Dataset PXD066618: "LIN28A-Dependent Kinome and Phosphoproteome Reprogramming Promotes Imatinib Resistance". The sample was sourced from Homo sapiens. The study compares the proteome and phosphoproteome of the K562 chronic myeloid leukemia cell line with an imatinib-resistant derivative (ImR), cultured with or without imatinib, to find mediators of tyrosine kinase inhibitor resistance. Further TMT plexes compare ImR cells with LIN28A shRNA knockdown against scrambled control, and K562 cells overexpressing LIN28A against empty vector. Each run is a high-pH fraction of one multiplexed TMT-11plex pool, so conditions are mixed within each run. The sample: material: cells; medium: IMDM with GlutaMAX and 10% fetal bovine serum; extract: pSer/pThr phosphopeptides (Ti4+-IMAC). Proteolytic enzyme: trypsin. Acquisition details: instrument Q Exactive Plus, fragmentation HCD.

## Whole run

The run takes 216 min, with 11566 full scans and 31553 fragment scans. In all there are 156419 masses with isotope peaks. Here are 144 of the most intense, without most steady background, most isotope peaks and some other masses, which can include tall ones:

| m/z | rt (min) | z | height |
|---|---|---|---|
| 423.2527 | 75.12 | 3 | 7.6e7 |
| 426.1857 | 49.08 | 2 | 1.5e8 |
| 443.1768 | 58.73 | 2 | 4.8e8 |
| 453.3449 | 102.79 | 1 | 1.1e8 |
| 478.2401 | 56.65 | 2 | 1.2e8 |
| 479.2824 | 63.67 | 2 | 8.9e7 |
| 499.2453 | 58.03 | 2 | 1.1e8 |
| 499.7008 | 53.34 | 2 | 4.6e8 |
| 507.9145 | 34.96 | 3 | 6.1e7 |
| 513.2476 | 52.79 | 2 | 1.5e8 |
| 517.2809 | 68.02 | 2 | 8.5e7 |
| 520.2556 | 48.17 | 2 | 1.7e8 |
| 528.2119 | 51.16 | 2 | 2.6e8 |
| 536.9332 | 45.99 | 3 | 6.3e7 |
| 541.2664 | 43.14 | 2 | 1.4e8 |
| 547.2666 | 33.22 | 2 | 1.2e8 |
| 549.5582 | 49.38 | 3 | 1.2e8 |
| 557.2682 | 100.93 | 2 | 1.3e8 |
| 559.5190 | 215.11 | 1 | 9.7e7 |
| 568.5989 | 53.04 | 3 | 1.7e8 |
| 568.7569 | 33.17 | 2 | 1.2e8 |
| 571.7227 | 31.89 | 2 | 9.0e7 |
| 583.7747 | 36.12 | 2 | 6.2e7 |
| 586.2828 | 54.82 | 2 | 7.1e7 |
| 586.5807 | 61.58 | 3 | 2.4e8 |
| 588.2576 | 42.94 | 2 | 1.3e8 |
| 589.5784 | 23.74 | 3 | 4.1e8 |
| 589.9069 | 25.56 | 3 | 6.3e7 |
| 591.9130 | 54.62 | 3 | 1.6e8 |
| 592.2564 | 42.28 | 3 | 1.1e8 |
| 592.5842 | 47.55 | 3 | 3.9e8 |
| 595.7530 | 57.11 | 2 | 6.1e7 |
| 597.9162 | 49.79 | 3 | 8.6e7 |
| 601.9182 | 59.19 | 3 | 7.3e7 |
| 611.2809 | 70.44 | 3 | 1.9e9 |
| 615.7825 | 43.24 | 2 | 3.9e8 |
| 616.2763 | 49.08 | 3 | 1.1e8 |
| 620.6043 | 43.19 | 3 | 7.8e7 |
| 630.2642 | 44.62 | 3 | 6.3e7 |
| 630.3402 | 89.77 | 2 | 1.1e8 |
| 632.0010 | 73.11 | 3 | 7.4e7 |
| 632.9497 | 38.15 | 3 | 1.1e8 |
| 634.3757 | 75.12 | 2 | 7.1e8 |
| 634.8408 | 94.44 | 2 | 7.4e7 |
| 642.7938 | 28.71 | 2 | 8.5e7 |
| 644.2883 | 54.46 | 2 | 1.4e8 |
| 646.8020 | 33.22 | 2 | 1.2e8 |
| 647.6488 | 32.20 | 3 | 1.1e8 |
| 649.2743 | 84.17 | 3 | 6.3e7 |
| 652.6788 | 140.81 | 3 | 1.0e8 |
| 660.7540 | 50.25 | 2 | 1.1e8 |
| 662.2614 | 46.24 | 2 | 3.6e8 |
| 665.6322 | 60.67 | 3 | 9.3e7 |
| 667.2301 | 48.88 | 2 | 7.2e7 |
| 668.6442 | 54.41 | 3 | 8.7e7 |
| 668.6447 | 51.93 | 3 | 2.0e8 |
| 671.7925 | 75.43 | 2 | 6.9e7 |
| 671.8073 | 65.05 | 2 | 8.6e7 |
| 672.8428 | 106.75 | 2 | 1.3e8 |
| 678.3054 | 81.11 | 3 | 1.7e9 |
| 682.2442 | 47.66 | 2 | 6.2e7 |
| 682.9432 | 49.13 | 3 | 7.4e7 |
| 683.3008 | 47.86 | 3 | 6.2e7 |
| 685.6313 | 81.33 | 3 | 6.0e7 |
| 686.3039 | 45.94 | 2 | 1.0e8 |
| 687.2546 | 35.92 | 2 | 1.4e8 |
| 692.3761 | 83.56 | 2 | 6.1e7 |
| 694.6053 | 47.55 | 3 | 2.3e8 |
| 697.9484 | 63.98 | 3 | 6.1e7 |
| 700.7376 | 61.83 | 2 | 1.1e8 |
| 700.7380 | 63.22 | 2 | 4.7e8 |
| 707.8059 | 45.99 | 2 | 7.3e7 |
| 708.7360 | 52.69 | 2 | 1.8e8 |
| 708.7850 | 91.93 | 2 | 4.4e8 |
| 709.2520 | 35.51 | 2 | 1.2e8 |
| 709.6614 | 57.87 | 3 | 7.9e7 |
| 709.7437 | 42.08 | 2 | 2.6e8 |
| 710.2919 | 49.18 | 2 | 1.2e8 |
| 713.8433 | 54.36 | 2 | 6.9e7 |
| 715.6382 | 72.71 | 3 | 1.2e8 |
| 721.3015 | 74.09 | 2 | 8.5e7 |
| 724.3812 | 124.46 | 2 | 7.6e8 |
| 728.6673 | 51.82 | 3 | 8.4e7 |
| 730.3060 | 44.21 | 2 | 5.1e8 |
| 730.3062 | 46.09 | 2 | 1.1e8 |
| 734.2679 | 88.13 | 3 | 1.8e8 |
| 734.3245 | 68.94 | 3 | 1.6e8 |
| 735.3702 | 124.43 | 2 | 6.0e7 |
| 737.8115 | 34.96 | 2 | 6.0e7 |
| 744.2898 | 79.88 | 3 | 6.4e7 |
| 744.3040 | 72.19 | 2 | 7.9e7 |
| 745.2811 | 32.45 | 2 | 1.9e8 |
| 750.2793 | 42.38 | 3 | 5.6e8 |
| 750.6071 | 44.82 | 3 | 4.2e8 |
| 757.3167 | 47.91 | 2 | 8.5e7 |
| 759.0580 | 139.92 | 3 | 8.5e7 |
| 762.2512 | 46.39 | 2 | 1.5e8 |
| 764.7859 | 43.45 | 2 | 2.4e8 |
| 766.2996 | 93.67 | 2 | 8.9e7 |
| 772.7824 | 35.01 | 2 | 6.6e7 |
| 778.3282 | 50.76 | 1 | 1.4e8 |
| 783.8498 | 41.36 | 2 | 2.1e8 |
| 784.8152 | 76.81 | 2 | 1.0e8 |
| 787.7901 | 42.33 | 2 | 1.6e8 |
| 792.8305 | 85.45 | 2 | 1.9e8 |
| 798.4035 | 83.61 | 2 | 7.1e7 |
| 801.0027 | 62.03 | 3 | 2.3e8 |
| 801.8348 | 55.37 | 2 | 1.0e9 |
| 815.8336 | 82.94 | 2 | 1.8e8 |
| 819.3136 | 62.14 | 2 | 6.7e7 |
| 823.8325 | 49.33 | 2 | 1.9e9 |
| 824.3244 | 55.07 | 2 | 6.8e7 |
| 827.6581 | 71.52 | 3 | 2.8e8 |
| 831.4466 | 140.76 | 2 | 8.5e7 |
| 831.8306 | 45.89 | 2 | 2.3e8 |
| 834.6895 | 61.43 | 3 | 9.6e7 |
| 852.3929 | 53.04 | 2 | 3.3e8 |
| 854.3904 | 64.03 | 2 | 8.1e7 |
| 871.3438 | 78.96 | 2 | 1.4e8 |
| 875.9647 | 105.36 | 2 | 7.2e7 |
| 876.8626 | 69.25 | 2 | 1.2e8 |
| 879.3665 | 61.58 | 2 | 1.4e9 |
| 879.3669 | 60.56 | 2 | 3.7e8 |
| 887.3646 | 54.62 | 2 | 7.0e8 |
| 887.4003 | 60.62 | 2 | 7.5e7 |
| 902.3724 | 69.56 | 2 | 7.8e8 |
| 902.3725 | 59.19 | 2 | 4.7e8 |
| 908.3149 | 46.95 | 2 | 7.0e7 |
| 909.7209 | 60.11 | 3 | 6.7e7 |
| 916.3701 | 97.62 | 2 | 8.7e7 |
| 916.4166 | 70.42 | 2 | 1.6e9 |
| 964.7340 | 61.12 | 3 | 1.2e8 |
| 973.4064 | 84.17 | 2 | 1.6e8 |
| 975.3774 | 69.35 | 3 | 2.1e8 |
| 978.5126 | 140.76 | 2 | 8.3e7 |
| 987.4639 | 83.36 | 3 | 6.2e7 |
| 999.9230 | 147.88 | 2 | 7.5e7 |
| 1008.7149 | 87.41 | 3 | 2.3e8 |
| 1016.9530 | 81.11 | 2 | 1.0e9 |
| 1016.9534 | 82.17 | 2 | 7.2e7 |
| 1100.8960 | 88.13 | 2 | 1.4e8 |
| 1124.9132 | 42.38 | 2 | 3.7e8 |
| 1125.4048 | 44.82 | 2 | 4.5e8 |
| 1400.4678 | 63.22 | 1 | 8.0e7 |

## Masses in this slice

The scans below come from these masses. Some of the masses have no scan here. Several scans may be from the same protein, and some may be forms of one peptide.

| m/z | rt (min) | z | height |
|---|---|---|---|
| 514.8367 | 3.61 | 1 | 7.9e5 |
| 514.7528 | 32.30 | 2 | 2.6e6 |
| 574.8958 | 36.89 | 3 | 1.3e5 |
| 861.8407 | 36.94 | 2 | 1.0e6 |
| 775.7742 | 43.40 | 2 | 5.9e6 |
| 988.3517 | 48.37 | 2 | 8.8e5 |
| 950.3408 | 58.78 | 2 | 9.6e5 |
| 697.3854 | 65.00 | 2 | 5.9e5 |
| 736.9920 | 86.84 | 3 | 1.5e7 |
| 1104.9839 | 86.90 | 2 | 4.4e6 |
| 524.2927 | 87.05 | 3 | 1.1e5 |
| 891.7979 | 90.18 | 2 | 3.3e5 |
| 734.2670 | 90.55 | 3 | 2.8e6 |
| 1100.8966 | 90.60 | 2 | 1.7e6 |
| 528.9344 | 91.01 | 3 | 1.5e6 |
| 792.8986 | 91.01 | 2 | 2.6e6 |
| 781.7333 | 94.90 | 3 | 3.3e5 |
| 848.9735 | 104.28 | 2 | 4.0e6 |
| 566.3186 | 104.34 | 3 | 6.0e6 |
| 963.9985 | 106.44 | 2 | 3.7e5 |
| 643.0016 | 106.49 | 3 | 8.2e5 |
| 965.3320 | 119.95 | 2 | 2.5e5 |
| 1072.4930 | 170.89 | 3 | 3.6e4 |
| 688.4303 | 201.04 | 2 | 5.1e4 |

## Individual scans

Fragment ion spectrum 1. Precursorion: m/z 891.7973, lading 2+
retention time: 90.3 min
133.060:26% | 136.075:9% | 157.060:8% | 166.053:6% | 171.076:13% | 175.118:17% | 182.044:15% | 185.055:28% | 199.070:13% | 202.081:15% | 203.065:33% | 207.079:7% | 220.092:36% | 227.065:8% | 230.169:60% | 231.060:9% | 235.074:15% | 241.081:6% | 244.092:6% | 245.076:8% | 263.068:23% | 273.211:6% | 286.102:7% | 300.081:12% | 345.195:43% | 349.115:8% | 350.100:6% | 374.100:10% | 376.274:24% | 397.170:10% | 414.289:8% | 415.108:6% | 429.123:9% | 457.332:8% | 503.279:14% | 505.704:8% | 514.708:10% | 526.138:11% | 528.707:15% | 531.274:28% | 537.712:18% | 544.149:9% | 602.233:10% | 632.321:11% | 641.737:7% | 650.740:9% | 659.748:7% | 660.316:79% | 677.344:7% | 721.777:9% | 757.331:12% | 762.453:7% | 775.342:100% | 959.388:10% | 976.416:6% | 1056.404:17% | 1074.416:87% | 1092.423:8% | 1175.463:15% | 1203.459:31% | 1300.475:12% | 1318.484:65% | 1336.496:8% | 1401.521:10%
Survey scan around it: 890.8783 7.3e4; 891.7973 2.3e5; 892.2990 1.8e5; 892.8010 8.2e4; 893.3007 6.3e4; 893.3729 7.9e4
Top hit: (+229.16)-DWEDDS(+79.97)DEDM(+15.99)SN
Probability: 99%
Other contenders: none in contention
From: Prostaglandin E synthase 3 (PTGES3, Q15185)
Peak annotations:
| m/z | ion |
|---|---|
| 133.06 | y1 |
| 202.08 | y2-H2O |
| 203.07 | y2-NH3 |
| 207.08 | internal M(+15.99)S-CO |
| 220.09 | y2 |
| 227.07 | internal ED-H2O |
| 230.17 | tag ion |
| 231.06 | internal DD |
| 235.07 | internal M(+15.99)S |
| 245.08 | internal ED |
| 263.07 | internal DM(+15.99) |
| 345.20 | b1 |
| 349.12 | y3-H2O |
| 350.10 | y3-NH3 |
| 503.28 | a2 |
| 531.27 | b2 |
| 632.32 | a3 |
| 660.32 | b3 |
| 757.33 | b4-H2O |
| 775.34 | b4 |
| 959.39 | b6-H3PO4 |
| 1074.42 | b7-H3PO4 |
| 1203.46 | b8-H3PO4 |
| 1318.48 | b9-H3PO4 |

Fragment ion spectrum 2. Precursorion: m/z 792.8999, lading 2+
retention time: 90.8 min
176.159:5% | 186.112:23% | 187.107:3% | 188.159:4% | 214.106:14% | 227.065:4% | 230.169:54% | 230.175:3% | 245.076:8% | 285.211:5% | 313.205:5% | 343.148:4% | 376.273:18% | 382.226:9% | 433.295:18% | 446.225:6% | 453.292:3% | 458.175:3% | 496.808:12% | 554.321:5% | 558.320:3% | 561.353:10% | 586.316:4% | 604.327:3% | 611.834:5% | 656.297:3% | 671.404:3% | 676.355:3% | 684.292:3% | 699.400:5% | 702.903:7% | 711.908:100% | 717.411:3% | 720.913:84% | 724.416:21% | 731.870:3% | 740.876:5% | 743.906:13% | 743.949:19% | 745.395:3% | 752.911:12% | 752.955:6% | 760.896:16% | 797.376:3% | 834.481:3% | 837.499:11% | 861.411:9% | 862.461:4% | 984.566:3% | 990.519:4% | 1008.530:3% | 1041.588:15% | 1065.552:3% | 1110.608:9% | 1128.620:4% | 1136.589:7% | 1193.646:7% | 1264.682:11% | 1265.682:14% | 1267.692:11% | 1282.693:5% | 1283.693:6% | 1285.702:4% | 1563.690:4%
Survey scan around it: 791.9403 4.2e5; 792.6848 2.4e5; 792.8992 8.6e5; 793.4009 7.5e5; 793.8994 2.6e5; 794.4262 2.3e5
Top hit: (+229.16)-M(+15.99)S(+79.97)GFIYQGK(+229.16)
Probability: 99%
Other contenders: none in contention
From: Rho guanine nucleotide exchange factor 7 (ARHGEF7, Q14155) (or a close relative)
Peak annotations:
| m/z | ion |
|---|---|
| 230.17 | tag ion |
| 376.27 | y1 |
| 433.30 | y2 |
| 446.23 | b2-H3PO4 |
| 561.35 | y3 |
| 684.29 | b4-CH4SO |
| 724.42 | y4 |
| 743.91 | precursor-H3PO4^2 |
| 760.90 | precursor-CH4SO^2 |
| 797.38 | b5-CH4SO |
| 837.50 | y5 |
| 984.57 | y6 |
| 1041.59 | y7 |
| 1110.61 | y8-H3PO4 |

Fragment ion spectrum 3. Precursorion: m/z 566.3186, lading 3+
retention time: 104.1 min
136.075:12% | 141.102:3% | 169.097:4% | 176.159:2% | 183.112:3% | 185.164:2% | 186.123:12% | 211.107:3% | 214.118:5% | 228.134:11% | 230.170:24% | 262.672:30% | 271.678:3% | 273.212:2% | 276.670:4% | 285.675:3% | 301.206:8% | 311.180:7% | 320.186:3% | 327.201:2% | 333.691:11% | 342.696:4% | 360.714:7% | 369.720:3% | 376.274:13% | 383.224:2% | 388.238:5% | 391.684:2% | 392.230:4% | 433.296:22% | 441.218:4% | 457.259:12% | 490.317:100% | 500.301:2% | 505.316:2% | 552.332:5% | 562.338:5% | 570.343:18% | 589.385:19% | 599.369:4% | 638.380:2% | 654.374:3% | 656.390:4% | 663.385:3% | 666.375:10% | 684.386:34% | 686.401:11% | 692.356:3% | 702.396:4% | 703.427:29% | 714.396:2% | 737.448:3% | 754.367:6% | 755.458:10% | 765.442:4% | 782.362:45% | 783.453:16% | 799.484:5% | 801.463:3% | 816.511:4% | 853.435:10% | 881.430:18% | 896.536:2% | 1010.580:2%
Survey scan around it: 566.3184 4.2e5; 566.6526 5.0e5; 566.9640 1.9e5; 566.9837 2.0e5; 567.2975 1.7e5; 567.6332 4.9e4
Top hit: (+229.16)-ASS(+79.97)LNVLNVGGK(+229.16)
Probability: 98%
Other contenders: none in contention
From: Isoform J of Kinesin light chain 1 (KLC1, Q07866-4) (or a close relative)
Peak annotations:
| m/z | ion |
|---|---|
| 186.12 | internal NV-CO |
| 214.12 | internal NV |
| 228.13 | internal LN |
| 230.17 | tag ion |
| 273.21 | a1 |
| 301.21 | b1 |
| 327.20 | internal LNV |
| 376.27 | y1 |
| 388.24 | b2 |
| 433.30 | y2 |
| 457.26 | b3-H3PO4 |
| 490.32 | y3 |
| 570.34 | b4-H3PO4 |
| 589.39 | y4 |
| 684.39 | b5-H3PO4 |
| 686.40 | y5-NH3 |
| 703.43 | y5 |
| 754.37 | a5 |
| 782.36 | b5 |
| 783.45 | b6-H3PO4 |
| 799.48 | y6-NH3 |
| 816.51 | y6 |
| 853.44 | a6 |
| 881.43 | b6 |
| 896.54 | b7-H3PO4 |
| 1010.58 | b8-H3PO4 |

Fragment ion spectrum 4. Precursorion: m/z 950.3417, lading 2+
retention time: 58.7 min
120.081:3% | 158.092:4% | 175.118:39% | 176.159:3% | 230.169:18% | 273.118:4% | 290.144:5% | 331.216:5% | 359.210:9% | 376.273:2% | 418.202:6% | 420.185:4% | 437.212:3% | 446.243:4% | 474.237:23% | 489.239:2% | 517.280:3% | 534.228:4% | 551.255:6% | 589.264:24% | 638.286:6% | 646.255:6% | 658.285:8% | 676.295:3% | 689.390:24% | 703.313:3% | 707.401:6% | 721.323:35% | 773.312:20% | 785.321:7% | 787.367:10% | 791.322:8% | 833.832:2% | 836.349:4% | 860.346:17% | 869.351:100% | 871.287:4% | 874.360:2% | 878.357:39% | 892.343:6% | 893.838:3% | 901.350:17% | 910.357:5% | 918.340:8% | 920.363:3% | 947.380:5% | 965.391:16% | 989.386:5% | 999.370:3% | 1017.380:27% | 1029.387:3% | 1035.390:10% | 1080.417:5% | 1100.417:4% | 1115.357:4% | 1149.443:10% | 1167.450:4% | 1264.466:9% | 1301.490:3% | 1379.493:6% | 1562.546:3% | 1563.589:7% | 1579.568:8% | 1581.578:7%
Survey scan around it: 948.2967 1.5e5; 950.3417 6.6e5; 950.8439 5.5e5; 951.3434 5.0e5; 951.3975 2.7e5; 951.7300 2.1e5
Top hit: (+229.16)-EDDS(+79.97)DEDM(+15.99)SNFDR
Probability: 98%
Other contenders: none in contention
From: Prostaglandin E synthase 3 (PTGES3, Q15185)
Peak annotations:
| m/z | ion |
|---|---|
| 120.08 | Imm-F |
| 158.09 | y1-NH3 |
| 175.12 | y1 |
| 230.17 | tag ion |
| 273.12 | y2-NH3 |
| 290.14 | y2 |
| 331.22 | a1 |
| 359.21 | b1 |
| 420.19 | y3-NH3 |
| 437.21 | y3 |
| 446.24 | a2 |
| 474.24 | b2 |
| 534.23 | y4-NH3 |
| 551.26 | y4 |
| 589.26 | b3 |
| 638.29 | y5 |
| 658.29 | b4-H3PO4 |
| 721.32 | y6-CH4SO |
| 773.31 | b5-H3PO4 |
| 785.32 | y6 |
| 836.35 | y7-CH4SO |
| 871.29 | b5 |
| 901.35 | precursor-H3PO4^2 |
| 918.34 | precursor-CH4SO^2 |
| 965.39 | y8-CH4SO |
| 1017.38 | b7-H3PO4 |
| 1029.39 | y8 |
| 1080.42 | y9-CH4SO |
| 1115.36 | b7 |

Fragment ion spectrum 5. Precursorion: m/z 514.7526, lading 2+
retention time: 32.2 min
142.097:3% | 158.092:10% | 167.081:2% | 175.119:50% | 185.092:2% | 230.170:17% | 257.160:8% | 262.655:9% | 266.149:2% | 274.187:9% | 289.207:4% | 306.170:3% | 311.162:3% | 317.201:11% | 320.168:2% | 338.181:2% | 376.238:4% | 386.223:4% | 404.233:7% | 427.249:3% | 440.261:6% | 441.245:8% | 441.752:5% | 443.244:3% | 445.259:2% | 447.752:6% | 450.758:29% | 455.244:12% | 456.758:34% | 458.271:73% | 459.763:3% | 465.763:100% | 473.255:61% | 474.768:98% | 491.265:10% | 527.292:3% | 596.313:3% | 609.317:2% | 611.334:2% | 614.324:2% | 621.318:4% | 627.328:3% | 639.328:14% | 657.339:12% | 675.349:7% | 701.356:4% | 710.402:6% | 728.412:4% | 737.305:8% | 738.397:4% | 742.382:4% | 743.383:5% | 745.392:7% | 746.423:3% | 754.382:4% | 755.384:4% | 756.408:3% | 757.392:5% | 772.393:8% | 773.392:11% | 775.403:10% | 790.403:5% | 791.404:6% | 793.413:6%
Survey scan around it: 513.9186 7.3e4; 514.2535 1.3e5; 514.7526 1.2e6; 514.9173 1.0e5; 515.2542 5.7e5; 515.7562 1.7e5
Top hit: (+229.16)-SSS(+79.97)PSVR
Probability: 99%
Other contenders: none in contention
From: Mitogen-activated protein kinase kinase kinase 7 (MAP3K7, O43318) (or a close relative)
Peak annotations:
| m/z | ion |
|---|---|
| 158.09 | y1-NH3 |
| 167.08 | internal PS-H2O |
| 175.12 | y1 |
| 185.09 | internal PS |
| 230.17 | tag ion |
| 257.16 | y2-NH3 |
| 274.19 | y2 |
| 289.21 | a1 |
| 317.20 | b1 |
| 376.24 | a2 |
| 386.22 | b2-H2O |
| 404.23 | b2 |
| 440.26 | y4-H2O |
| 441.25 | y4-NH3 |
| 458.27 | y4 |
| 465.76 | precursor-H3PO4^2 |
| 473.26 | b3-H3PO4 |
| 527.29 | y5-H3PO4 |
| 614.32 | y6-H3PO4 |
| 657.34 | b5-H3PO4 |
| 737.31 | b5-H2O |
| 756.41 | b6-H3PO4 |

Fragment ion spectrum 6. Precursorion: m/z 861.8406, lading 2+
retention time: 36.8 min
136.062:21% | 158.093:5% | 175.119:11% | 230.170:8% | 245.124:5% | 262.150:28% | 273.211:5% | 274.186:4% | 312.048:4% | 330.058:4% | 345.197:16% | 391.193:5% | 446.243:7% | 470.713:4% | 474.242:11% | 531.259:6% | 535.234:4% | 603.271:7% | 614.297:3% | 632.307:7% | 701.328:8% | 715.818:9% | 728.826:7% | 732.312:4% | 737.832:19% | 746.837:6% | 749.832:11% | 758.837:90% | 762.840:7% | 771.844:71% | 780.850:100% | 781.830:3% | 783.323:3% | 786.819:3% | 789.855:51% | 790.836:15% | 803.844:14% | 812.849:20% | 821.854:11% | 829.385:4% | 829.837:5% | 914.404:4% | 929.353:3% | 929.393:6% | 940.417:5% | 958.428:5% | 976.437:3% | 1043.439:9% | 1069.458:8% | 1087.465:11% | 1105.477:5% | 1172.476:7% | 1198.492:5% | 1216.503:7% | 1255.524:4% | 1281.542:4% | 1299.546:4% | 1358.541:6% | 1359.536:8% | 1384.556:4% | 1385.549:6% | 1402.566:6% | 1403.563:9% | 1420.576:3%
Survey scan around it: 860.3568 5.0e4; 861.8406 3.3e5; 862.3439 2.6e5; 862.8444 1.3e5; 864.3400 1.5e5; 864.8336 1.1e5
Top hit: (+229.16)-DEGTS(+79.97)QEEM(+15.99)ESR
Probability: 95%
Other contenders: none in contention
From: Sestrin-2 (SESN2, P58004)
Peak annotations:
| m/z | ion |
|---|---|
| 158.09 | y1-NH3 |
| 175.12 | y1 |
| 230.17 | tag ion |
| 245.12 | y2-NH3 |
| 262.15 | y2 |
| 345.20 | b1 |
| 391.19 | y3 |
| 446.24 | a2 |
| 474.24 | b2 |
| 531.26 | b3 |
| 603.27 | y5-CH4SO |
| 614.30 | b4-H2O |
| 632.31 | b4 |
| 701.33 | b5-H3PO4 |
| 732.31 | y6-CH4SO |
| 812.85 | precursor-H3PO4^2 |
| 829.39 | b6-H3PO4 |
| 829.84 | precursor-CH4SO^2 |
| 958.43 | b7-H3PO4 |
| 1087.47 | b8-H3PO4 |

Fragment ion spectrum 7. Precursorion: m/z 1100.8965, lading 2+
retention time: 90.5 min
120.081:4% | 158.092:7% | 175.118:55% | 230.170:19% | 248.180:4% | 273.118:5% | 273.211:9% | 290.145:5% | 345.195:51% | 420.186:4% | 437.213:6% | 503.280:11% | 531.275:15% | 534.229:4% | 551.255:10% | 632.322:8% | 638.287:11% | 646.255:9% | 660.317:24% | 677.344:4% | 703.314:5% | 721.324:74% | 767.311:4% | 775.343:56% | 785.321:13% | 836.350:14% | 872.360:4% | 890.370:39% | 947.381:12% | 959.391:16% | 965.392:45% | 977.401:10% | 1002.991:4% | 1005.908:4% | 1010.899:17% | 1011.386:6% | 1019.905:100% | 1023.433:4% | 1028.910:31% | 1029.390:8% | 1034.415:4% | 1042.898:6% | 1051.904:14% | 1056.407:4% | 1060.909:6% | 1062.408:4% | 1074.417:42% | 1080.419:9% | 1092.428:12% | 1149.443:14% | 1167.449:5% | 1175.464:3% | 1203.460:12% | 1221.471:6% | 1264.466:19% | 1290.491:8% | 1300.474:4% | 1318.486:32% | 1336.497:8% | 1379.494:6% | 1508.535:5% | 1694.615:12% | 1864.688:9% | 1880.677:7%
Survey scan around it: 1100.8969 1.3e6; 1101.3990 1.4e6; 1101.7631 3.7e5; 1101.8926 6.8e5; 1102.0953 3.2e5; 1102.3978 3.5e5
Against scan 4, the neutral mass is about 301.11 Da heavier. Shared peaks include that scan's y1, y2, y3, y4, y5, y6 and y8. Moved by the same mass: that scan's b1 to 660.32 (b3 here), b2 to 775.34 (b4 here), b3 to 890.37 (b5 here).
Top hit: (+229.16)-DWEDDS(+79.97)DEDM(+15.99)SNFDR
Probability: 85%
Other contenders: (+229.16)-DWEDDSDEDM(+15.99)S(+79.97)NFDR, 15%
Positional isomers that this scan does not fully resolve.
From: Prostaglandin E synthase 3 (PTGES3, Q15185)
Peak annotations, assuming the first:
| m/z | ion |
|---|---|
| 120.08 | Imm-F |
| 158.09 | y1-NH3 |
| 175.12 | y1 |
| 230.17 | tag ion |
| 273.12 | y2-NH3 |
| 290.15 | y2 |
| 345.20 | b1 |
| 420.19 | y3-NH3 |
| 437.21 | y3 |
| 503.28 | a2 |
| 531.28 | b2 |
| 534.23 | y4-NH3 |
| 551.26 | y4 |
| 632.32 | a3 |
| 638.29 | y5 |
| 660.32 | b3 |
| 721.32 | y6-CH4SO |
| 767.31 | y6-H2O |
| 775.34 | b4 |
| 785.32 | y6 |
| 836.35 | y7-CH4SO |
| 872.36 | b5-H2O |
| 890.37 | b5 |
| 959.39 | b6-H3PO4 |
| 965.39 | y8-CH4SO |
| 1011.39 | y8-H2O |
| 1029.39 | y8 |
| 1051.90 | precursor-H3PO4^2 |
| 1074.42 | b7-H3PO4 |
| 1080.42 | y9-CH4SO |
| 1203.46 | b8-H3PO4 |
| 1318.49 | b9-H3PO4 |

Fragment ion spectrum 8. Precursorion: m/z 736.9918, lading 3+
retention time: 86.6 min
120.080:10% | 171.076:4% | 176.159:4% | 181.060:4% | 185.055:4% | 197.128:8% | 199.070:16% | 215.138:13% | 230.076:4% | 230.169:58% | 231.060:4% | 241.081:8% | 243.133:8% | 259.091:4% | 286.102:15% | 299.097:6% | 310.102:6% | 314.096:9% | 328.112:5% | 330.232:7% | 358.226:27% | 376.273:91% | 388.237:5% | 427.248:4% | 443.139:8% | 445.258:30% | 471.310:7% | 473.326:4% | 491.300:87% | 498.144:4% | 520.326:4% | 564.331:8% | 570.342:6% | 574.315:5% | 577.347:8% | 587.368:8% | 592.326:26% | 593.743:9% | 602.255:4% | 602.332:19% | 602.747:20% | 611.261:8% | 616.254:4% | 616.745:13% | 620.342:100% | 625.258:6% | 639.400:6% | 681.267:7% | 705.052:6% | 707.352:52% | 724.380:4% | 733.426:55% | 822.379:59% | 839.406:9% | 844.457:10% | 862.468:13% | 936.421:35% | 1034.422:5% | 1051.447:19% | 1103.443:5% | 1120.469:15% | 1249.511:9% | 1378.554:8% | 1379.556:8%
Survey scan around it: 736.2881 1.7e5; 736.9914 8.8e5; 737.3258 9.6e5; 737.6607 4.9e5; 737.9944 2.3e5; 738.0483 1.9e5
Top hit: (+229.16)-QSFDDNDS(+79.97)EELEDK(+229.16)
Probability: 99%
Other contenders: none in contention
From: Eukaryotic translation initiation factor 5B (EIF5B, O60841)
Peak annotations:
| m/z | ion |
|---|---|
| 120.08 | Imm-F |
| 215.14 | internal EL-CO |
| 230.08 | internal DN |
| 230.17 | tag ion |
| 231.06 | internal DD |
| 241.08 | internal EE-H2O |
| 243.13 | internal EL |
| 259.09 | internal EE |
| 330.23 | a1 |
| 358.23 | b1 |
| 376.27 | y1 |
| 427.25 | b2-H2O |
| 445.26 | b2 |
| 491.30 | y2 |
| 564.33 | a3 |
| 574.32 | b3-H2O |
| 592.33 | b3 |
| 602.33 | y3-H2O |
| 620.34 | y3 |
| 707.35 | b4 |
| 733.43 | y4 |
| 822.38 | b5 |
| 844.46 | y5-H2O |
| 862.47 | y5 |
| 936.42 | b6 |
| 1034.42 | b7-NH3 |
| 1051.45 | b7 |
| 1120.47 | b8-H3PO4 |
| 1249.51 | b9-H3PO4 |
| 1378.55 | b10-H3PO4 |
| 1379.56 | b10-H3PO4 M+1 |

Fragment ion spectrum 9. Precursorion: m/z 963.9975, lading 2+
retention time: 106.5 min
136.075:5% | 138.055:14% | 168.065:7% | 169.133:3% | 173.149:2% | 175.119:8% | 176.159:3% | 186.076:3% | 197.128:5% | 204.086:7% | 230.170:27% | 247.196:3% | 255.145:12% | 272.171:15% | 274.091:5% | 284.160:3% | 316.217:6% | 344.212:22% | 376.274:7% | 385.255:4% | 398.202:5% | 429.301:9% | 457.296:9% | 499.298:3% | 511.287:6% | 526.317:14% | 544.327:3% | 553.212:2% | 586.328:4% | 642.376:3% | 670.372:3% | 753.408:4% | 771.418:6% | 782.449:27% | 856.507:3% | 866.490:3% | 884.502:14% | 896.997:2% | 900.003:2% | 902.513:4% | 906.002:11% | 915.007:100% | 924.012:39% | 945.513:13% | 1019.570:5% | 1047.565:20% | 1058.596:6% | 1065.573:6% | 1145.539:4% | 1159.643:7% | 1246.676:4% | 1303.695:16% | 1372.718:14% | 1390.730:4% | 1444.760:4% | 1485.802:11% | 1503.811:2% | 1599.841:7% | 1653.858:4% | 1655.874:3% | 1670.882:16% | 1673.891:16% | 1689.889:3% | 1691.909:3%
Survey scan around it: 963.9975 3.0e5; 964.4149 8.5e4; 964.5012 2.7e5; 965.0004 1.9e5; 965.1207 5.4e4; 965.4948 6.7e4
Top hit: (+229.16)-NLS(+79.97)GSTLYPVSNIPR
Probability: 98%
Other contenders: none in contention
From: DNA-binding protein RFX7 (RFX7, Q2KHR2)
Peak annotations:
| m/z | ion |
|---|---|
| 136.08 | Imm-Y |
| 169.13 | internal PV-CO |
| 175.12 | y1 |
| 197.13 | internal PV |
| 230.17 | tag ion |
| 255.15 | y2-NH3 |
| 272.17 | y2 |
| 284.16 | internal PVS |
| 316.22 | a1 |
| 344.21 | b1 |
| 385.26 | y3 |
| 398.20 | internal PVSN |
| 429.30 | a2 |
| 457.30 | b2 |
| 499.30 | y4 |
| 511.29 | internal PVSNI |
| 526.32 | b3-H3PO4 |
| 586.33 | y5 |
| 670.37 | b5-H3PO4 |
| 771.42 | b6-H3PO4 |
| 782.45 | y7 |
| 884.50 | b7-H3PO4 |
| 915.01 | precursor-H3PO4^2 |
| 945.51 | y8 |
| 1047.57 | b8-H3PO4 |
| 1058.60 | y9 |
| 1145.54 | b8 |
| 1159.64 | y10 |
| 1246.68 | y11 |
| 1303.70 | y12 |
| 1372.72 | y13-H3PO4 |
| 1444.76 | b12-H3PO4 |
| 1485.80 | y14-H3PO4 |

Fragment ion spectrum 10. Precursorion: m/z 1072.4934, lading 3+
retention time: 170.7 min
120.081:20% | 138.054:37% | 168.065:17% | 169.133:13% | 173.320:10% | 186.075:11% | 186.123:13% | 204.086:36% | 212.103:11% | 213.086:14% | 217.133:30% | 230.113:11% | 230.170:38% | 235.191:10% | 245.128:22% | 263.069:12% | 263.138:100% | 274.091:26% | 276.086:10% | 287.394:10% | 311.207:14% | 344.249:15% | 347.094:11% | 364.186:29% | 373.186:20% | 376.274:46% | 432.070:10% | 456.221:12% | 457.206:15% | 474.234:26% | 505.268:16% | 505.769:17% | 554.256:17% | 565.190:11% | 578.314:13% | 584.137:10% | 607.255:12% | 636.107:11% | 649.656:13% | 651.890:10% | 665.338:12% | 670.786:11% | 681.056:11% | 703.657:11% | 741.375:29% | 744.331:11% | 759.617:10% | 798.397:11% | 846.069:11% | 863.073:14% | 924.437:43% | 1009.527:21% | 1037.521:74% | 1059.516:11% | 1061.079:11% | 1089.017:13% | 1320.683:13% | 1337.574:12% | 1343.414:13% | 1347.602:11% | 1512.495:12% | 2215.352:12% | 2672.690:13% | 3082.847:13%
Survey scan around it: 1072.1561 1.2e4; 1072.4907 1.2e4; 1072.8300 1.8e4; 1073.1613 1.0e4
Top hit: no reliable match

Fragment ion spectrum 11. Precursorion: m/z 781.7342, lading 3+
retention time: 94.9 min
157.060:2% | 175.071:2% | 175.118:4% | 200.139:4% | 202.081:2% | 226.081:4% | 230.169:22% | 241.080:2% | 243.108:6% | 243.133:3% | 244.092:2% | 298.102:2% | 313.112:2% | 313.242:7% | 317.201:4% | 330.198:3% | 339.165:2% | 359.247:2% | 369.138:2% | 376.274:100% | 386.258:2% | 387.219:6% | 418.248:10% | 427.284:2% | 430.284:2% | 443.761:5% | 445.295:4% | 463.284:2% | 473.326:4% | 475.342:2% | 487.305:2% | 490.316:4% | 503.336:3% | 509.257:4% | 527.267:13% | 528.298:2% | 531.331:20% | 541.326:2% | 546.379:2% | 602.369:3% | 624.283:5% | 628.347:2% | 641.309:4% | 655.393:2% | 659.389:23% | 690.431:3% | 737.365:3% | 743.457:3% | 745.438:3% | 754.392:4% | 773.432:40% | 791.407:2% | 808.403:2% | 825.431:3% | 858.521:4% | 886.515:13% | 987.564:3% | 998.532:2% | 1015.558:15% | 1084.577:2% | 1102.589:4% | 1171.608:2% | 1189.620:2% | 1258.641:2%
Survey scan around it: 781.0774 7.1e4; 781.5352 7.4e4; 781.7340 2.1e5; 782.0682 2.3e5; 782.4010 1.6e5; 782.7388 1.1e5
Top hit: (+229.16)-STIQNLESSSNQALNC(+47.98)K(+229.16)
Probability: 90%
Other contenders: none in contention
From: Intron Large complex component GCFC2 (GCFC2, P16383)
Peak annotations:
| m/z | ion |
|---|---|
| 157.06 | internal SS-H2O |
| 175.07 | internal SS |
| 202.08 | internal SN |
| 230.17 | tag ion |
| 243.11 | internal QN |
| 243.13 | internal LE |
| 317.20 | b1 |
| 359.25 | y1-NH3 |
| 376.27 | y1 |
| 418.25 | b2 |
| 503.34 | a3 |
| 509.26 | y2-H2O |
| 527.27 | y2 |
| 531.33 | b3 |
| 624.28 | y3-NH3 |
| 641.31 | y3 |
| 659.39 | b4 |
| 737.37 | y4-NH3 |
| 745.44 | a5 |
| 754.39 | y4 |
| 773.43 | b5 |
| 808.40 | y5-NH3 |
| 825.43 | y5 |
| 858.52 | a6 |
| 886.52 | b6 |
| 987.56 | a7 |
| 998.53 | b7-NH3 |
| 1015.56 | b7 |
| 1084.58 | b8-H2O |
| 1102.59 | b8 |
| 1171.61 | b9-H2O |
| 1189.62 | b9 |
| 1258.64 | b10-H2O |

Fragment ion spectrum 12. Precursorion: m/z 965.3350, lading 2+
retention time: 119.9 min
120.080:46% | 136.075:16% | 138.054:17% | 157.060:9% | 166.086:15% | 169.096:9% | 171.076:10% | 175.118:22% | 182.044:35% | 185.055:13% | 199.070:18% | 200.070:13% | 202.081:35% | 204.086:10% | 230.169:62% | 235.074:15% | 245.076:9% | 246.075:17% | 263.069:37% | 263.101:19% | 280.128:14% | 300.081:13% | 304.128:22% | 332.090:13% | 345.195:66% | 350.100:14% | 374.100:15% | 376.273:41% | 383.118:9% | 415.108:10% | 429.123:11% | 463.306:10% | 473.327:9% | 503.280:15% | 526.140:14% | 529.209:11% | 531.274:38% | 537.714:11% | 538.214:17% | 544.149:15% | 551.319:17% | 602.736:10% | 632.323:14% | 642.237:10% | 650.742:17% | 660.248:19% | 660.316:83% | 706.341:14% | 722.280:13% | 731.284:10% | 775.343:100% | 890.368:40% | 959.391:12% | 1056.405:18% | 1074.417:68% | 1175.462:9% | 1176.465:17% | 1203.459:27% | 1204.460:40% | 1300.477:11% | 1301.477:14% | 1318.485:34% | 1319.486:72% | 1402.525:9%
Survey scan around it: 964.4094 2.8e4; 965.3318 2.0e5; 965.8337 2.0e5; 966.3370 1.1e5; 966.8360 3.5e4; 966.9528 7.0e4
Against scan 1, this peptide measures about 147.08 Da heavier. Recurring here: scan 1's b1, b2, b3 and b4. Shifted by that mass: scan 1's y1 to 280.13 (y2 here).
Top hit: (+229.16)-DWEDDS(+79.97)DEDM(+15.99)SNF
Probability: 99%
Other contenders: none in contention
From: Prostaglandin E synthase 3 (PTGES3, Q15185)
Peak annotations:
| m/z | ion |
|---|---|
| 120.08 | Imm-F |
| 166.09 | y1 |
| 202.08 | internal SN |
| 230.17 | tag ion |
| 235.07 | internal M(+15.99)S |
| 245.08 | internal ED |
| 263.07 | internal DM(+15.99) |
| 263.10 | y2-NH3 |
| 280.13 | y2 |
| 332.09 | internal DM(+15.99)S-H2O |
| 345.20 | b1 |
| 350.10 | internal DM(+15.99)S |
| 503.28 | a2 |
| 531.27 | b2 |
| 632.32 | a3 |
| 660.32 | b3 |
| 775.34 | b4 |
| 890.37 | b5 |
| 959.39 | b6-H3PO4 |
| 1074.42 | b7-H3PO4 |
| 1203.46 | b8-H3PO4 |
| 1204.46 | b8-H3PO4 M+1 |
| 1318.49 | b9-H3PO4 |

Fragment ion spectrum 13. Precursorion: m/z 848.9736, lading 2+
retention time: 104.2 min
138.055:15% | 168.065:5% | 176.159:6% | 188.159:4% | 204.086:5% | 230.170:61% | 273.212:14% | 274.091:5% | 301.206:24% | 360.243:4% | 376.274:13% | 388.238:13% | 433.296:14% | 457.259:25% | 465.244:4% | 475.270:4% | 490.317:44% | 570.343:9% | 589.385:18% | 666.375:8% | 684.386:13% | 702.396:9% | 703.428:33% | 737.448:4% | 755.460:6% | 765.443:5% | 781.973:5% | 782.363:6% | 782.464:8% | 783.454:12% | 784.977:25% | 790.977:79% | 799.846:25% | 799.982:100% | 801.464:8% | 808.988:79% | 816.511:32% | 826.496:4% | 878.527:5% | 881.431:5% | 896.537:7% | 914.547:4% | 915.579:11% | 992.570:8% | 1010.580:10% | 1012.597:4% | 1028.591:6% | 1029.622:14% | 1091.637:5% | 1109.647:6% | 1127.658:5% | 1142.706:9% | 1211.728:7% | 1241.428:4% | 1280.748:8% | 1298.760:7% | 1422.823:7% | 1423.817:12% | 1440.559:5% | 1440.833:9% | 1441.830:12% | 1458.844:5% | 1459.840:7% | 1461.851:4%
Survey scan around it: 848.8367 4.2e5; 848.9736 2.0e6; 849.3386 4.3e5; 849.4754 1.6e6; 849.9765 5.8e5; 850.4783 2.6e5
The same neutral mass as scan 3, in a different charge state and at about the same time. The peaks in common include scan 3's b5, b6, y1, y2, y3, y4, y5 and y6.
Top hit: (+229.16)-ASS(+79.97)LNVLNVGGK(+229.16)
Probability: 99%
Other contenders: none in contention
From: Isoform J of Kinesin light chain 1 (KLC1, Q07866-4) (or a close relative)
Peak annotations:
| m/z | ion |
|---|---|
| 230.17 | tag ion |
| 273.21 | a1 |
| 301.21 | b1 |
| 360.24 | a2 |
| 376.27 | y1 |
| 388.24 | b2 |
| 433.30 | y2 |
| 457.26 | b3-H3PO4 |
| 490.32 | y3 |
| 570.34 | b4-H3PO4 |
| 589.39 | y4 |
| 684.39 | b5-H3PO4 |
| 703.43 | y5 |
| 782.36 | b5 |
| 783.45 | b6-H3PO4 |
| 799.98 | precursor-H3PO4^2 |
| 816.51 | y6 |
| 881.43 | b6 |
| 896.54 | b7-H3PO4 |
| 915.58 | y7 |
| 1010.58 | b8-H3PO4 |
| 1012.60 | y8-NH3 |
| 1029.62 | y8 |
| 1109.65 | b9-H3PO4 |
| 1142.71 | y9 |
| 1211.73 | y10-H3PO4 |
| 1298.76 | y11-H3PO4 |

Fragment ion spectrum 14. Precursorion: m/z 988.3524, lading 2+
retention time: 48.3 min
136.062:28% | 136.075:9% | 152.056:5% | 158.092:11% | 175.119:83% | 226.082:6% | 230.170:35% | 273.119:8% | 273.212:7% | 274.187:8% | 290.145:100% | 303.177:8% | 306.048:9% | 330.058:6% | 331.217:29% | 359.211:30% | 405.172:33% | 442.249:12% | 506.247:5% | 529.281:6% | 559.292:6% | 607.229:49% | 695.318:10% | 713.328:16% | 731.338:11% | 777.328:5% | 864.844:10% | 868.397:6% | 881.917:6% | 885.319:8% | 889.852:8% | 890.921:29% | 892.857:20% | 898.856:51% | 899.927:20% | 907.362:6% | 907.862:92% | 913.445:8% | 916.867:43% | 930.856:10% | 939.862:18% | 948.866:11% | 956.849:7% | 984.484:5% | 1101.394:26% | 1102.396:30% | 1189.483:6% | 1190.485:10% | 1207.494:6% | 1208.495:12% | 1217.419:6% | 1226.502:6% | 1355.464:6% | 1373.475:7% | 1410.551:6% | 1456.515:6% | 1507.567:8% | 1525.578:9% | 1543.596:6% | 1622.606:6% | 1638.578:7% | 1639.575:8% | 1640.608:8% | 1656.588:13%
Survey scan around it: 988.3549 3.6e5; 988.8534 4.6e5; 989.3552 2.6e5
Top hit: (+229.16)-EM(+15.99)S(+79.97)SDSEYDSDDDR
Probability: 50%
Other contenders: (+229.16)-EM(+15.99)SS(+79.97)DSEYDSDDDR, 50%
Positional isomers that this scan does not fully resolve.
From: Eukaryotic translation initiation factor 5B (EIF5B, O60841)
Peak annotations, assuming the first:
| m/z | ion |
|---|---|
| 136.08 | Imm-Y |
| 158.09 | y1-NH3 |
| 175.12 | y1 |
| 230.17 | tag ion |
| 273.12 | y2-NH3 |
| 290.15 | y2 |
| 331.22 | a1 |
| 359.21 | b1 |
| 405.17 | y3 |
| 442.25 | b2-CH4SO |
| 506.25 | b2 |
| 607.23 | y5 |
| 777.33 | b5-H3PO4 |
| 885.32 | y7 |
| 1101.39 | y9 |
| 1102.40 | y9 M+1 |

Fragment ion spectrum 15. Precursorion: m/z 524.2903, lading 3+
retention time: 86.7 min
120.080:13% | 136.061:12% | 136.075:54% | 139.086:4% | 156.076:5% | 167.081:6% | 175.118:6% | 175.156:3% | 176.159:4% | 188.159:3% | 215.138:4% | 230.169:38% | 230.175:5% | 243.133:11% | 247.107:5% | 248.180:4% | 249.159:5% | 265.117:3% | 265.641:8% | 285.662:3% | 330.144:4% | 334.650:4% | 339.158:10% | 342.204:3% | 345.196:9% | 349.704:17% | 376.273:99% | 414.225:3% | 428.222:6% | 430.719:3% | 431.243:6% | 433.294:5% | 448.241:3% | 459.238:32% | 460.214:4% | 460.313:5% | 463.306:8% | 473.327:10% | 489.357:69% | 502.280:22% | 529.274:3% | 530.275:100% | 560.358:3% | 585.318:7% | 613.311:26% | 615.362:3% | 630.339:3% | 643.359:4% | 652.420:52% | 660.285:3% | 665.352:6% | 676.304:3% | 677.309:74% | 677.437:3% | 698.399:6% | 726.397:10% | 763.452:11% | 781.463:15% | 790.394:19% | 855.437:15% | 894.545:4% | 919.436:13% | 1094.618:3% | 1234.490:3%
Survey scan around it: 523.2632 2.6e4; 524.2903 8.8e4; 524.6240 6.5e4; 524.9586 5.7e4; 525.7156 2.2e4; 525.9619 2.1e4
Top hit: (+229.16)-DNAM(+15.99)LEYLK(+229.16)
Probability: 99%
Other contenders: none in contention
From: Ezrin (EZR, P15311)
Peak annotations:
| m/z | ion |
|---|---|
| 136.08 | Imm-Y |
| 215.14 | internal LE-CO |
| 230.17 | tag ion |
| 243.13 | internal LE |
| 345.20 | b1 |
| 376.27 | y1 |
| 431.24 | a2 |
| 459.24 | b2 |
| 489.36 | y2 |
| 502.28 | a3 |
| 530.28 | b3 |
| 613.31 | b4-CH4SO |
| 652.42 | y3 |
| 660.29 | b4-NH3 |
| 677.31 | b4 |
| 726.40 | b5-CH4SO |
| 763.45 | y4-H2O |
| 781.46 | y4 |
| 790.39 | b5 |
| 855.44 | b6-CH4SO |
| 894.55 | y5 |
| 919.44 | b6 |

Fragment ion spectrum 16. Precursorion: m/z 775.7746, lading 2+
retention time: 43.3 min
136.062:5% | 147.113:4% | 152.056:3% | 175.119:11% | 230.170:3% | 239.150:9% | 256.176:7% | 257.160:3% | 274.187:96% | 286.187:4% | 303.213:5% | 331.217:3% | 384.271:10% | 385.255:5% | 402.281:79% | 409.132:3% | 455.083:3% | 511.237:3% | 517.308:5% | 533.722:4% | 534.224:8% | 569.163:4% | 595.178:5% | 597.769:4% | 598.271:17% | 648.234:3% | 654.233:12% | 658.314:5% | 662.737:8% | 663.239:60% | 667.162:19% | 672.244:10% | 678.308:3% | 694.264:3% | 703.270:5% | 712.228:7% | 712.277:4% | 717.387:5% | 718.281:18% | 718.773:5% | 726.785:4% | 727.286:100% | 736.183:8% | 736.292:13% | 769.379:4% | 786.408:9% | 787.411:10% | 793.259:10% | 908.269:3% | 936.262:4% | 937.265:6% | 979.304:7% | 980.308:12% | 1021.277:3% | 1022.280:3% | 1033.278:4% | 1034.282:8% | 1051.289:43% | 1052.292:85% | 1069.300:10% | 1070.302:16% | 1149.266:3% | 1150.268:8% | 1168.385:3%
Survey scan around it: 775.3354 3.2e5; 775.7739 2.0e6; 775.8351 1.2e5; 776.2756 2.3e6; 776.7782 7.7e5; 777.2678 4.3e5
Top hit: not identified

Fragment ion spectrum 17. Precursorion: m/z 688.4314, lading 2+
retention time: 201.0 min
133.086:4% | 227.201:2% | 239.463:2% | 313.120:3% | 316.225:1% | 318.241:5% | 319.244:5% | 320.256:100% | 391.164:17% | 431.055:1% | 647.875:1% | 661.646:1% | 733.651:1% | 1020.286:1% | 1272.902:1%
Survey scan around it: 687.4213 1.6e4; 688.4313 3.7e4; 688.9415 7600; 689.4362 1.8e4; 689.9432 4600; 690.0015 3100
Top hit: unknown

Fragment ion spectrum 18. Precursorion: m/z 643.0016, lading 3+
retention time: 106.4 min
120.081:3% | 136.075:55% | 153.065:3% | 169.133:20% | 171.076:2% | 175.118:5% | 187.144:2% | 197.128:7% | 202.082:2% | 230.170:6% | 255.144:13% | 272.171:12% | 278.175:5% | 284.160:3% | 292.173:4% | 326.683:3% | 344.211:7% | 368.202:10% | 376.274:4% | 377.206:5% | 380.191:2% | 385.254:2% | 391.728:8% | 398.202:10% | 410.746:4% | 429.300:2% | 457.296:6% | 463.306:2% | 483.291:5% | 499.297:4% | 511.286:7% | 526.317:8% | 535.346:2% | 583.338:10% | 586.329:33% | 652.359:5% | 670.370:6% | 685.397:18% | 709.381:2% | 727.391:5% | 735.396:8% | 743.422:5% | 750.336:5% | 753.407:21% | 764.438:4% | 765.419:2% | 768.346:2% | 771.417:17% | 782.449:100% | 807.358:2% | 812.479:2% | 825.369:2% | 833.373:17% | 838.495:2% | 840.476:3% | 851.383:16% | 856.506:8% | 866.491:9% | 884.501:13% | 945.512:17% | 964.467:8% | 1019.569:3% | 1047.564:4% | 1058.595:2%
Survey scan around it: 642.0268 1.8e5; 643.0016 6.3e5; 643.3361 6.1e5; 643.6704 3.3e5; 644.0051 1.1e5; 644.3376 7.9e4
The same neutral mass as scan 9, at another charge and at about the same time. The peaks in common include scan 9's y1, y2, y3, y4, y5, y7, y8 and y9.
Top hit: (+229.16)-NLS(+79.97)GSTLYPVSNIPR
Probability: 99%
Other contenders: none in contention
From: DNA-binding protein RFX7 (RFX7, Q2KHR2)
Peak annotations:
| m/z | ion |
|---|---|
| 136.08 | Imm-Y |
| 169.13 | internal PV-CO |
| 175.12 | y1 |
| 197.13 | internal PV |
| 202.08 | internal SN |
| 230.17 | tag ion |
| 255.14 | y2-NH3 |
| 272.17 | y2 |
| 284.16 | internal PVS |
| 344.21 | b1 |
| 385.25 | y3 |
| 391.73 | y7^2 |
| 398.20 | internal PVSN |
| 429.30 | a2 |
| 457.30 | b2 |
| 499.30 | y4 |
| 511.29 | internal PVSNI |
| 526.32 | b3-H3PO4 |
| 583.34 | b4-H3PO4 |
| 586.33 | y5 |
| 670.37 | b5-H3PO4 |
| 685.40 | y6 |
| 750.34 | b5-H2O |
| 764.44 | y7-H2O |
| 765.42 | y7-NH3 |
| 768.35 | b5 |
| 771.42 | b6-H3PO4 |
| 782.45 | y7 |
| 851.38 | b6-H2O |
| 884.50 | b7-H3PO4 |
| 945.51 | y8 |
| 964.47 | b7-H2O |
| 1047.56 | b8-H3PO4 |
| 1058.60 | y9 |

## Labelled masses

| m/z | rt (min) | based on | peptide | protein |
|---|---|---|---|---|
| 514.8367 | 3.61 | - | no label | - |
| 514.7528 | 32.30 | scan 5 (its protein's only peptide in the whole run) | (+229.16)-SSS(+79.97)PSVR | MAP3K7 (or a close relative) (rests on one peptide) |
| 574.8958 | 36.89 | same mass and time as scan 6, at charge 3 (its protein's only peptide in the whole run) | (+229.16)-DEGTS(+79.97)QEEM(+15.99)ESR | SESN2 (rests on one peptide) |
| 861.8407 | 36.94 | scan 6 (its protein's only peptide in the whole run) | (+229.16)-DEGTS(+79.97)QEEM(+15.99)ESR | SESN2 (rests on one peptide) |
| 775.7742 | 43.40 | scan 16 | no label | - |
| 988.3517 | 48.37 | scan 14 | (+229.16)-EM(+15.99)S(+79.97)SDSEYDSDDDR (site uncertain) | EIF5B |
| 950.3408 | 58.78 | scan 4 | (+229.16)-EDDS(+79.97)DEDM(+15.99)SNFDR | PTGES3 |
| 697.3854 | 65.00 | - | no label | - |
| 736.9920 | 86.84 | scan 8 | (+229.16)-QSFDDNDS(+79.97)EELEDK(+229.16) | EIF5B |
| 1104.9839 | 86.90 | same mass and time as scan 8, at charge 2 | (+229.16)-QSFDDNDS(+79.97)EELEDK(+229.16) | EIF5B |
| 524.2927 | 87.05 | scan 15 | (+229.16)-DNAM(+15.99)LEYLK(+229.16) | EZR |
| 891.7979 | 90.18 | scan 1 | (+229.16)-DWEDDS(+79.97)DEDM(+15.99)SN | PTGES3 |
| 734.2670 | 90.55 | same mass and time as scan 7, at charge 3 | (+229.16)-DWEDDS(+79.97)DEDM(+15.99)SNFDR (site uncertain) | PTGES3 |
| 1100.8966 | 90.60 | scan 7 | (+229.16)-DWEDDS(+79.97)DEDM(+15.99)SNFDR (site uncertain) | PTGES3 |
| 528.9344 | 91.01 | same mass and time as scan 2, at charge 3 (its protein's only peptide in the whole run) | (+229.16)-M(+15.99)S(+79.97)GFIYQGK(+229.16) | ARHGEF7 (or a close relative) (rests on one peptide) |
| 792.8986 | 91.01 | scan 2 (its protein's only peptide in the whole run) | (+229.16)-M(+15.99)S(+79.97)GFIYQGK(+229.16) | ARHGEF7 (or a close relative) (rests on one peptide) |
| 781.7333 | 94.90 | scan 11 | (+229.16)-STIQNLESSSNQALNC(+47.98)K(+229.16) | GCFC2 |
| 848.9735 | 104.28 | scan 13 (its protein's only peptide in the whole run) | (+229.16)-ASS(+79.97)LNVLNVGGK(+229.16) | KLC1 (or a close relative) (rests on one peptide) |
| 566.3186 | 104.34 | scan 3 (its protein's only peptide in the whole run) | (+229.16)-ASS(+79.97)LNVLNVGGK(+229.16) | KLC1 (or a close relative) (rests on one peptide) |
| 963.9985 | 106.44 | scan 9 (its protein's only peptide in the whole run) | (+229.16)-NLS(+79.97)GSTLYPVSNIPR | RFX7 (rests on one peptide) |
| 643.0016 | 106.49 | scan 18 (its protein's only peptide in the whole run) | (+229.16)-NLS(+79.97)GSTLYPVSNIPR | RFX7 (rests on one peptide) |
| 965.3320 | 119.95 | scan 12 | (+229.16)-DWEDDS(+79.97)DEDM(+15.99)SNF | PTGES3 |
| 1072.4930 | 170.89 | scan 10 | no label | - |
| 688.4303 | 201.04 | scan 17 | no label | - |

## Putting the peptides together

- Scans 1, 4, 7 and 12: 4 peptides of Prostaglandin E synthase 3 (PTGES3, Q15185). These scans cover residues 108-122 of its 160 residues.
- Scans 8 and 14: 2 peptides of Eukaryotic translation initiation factor 5B (EIF5B, O60841). These scans cover residues 106-119 and 586-599 of its 1220 residues.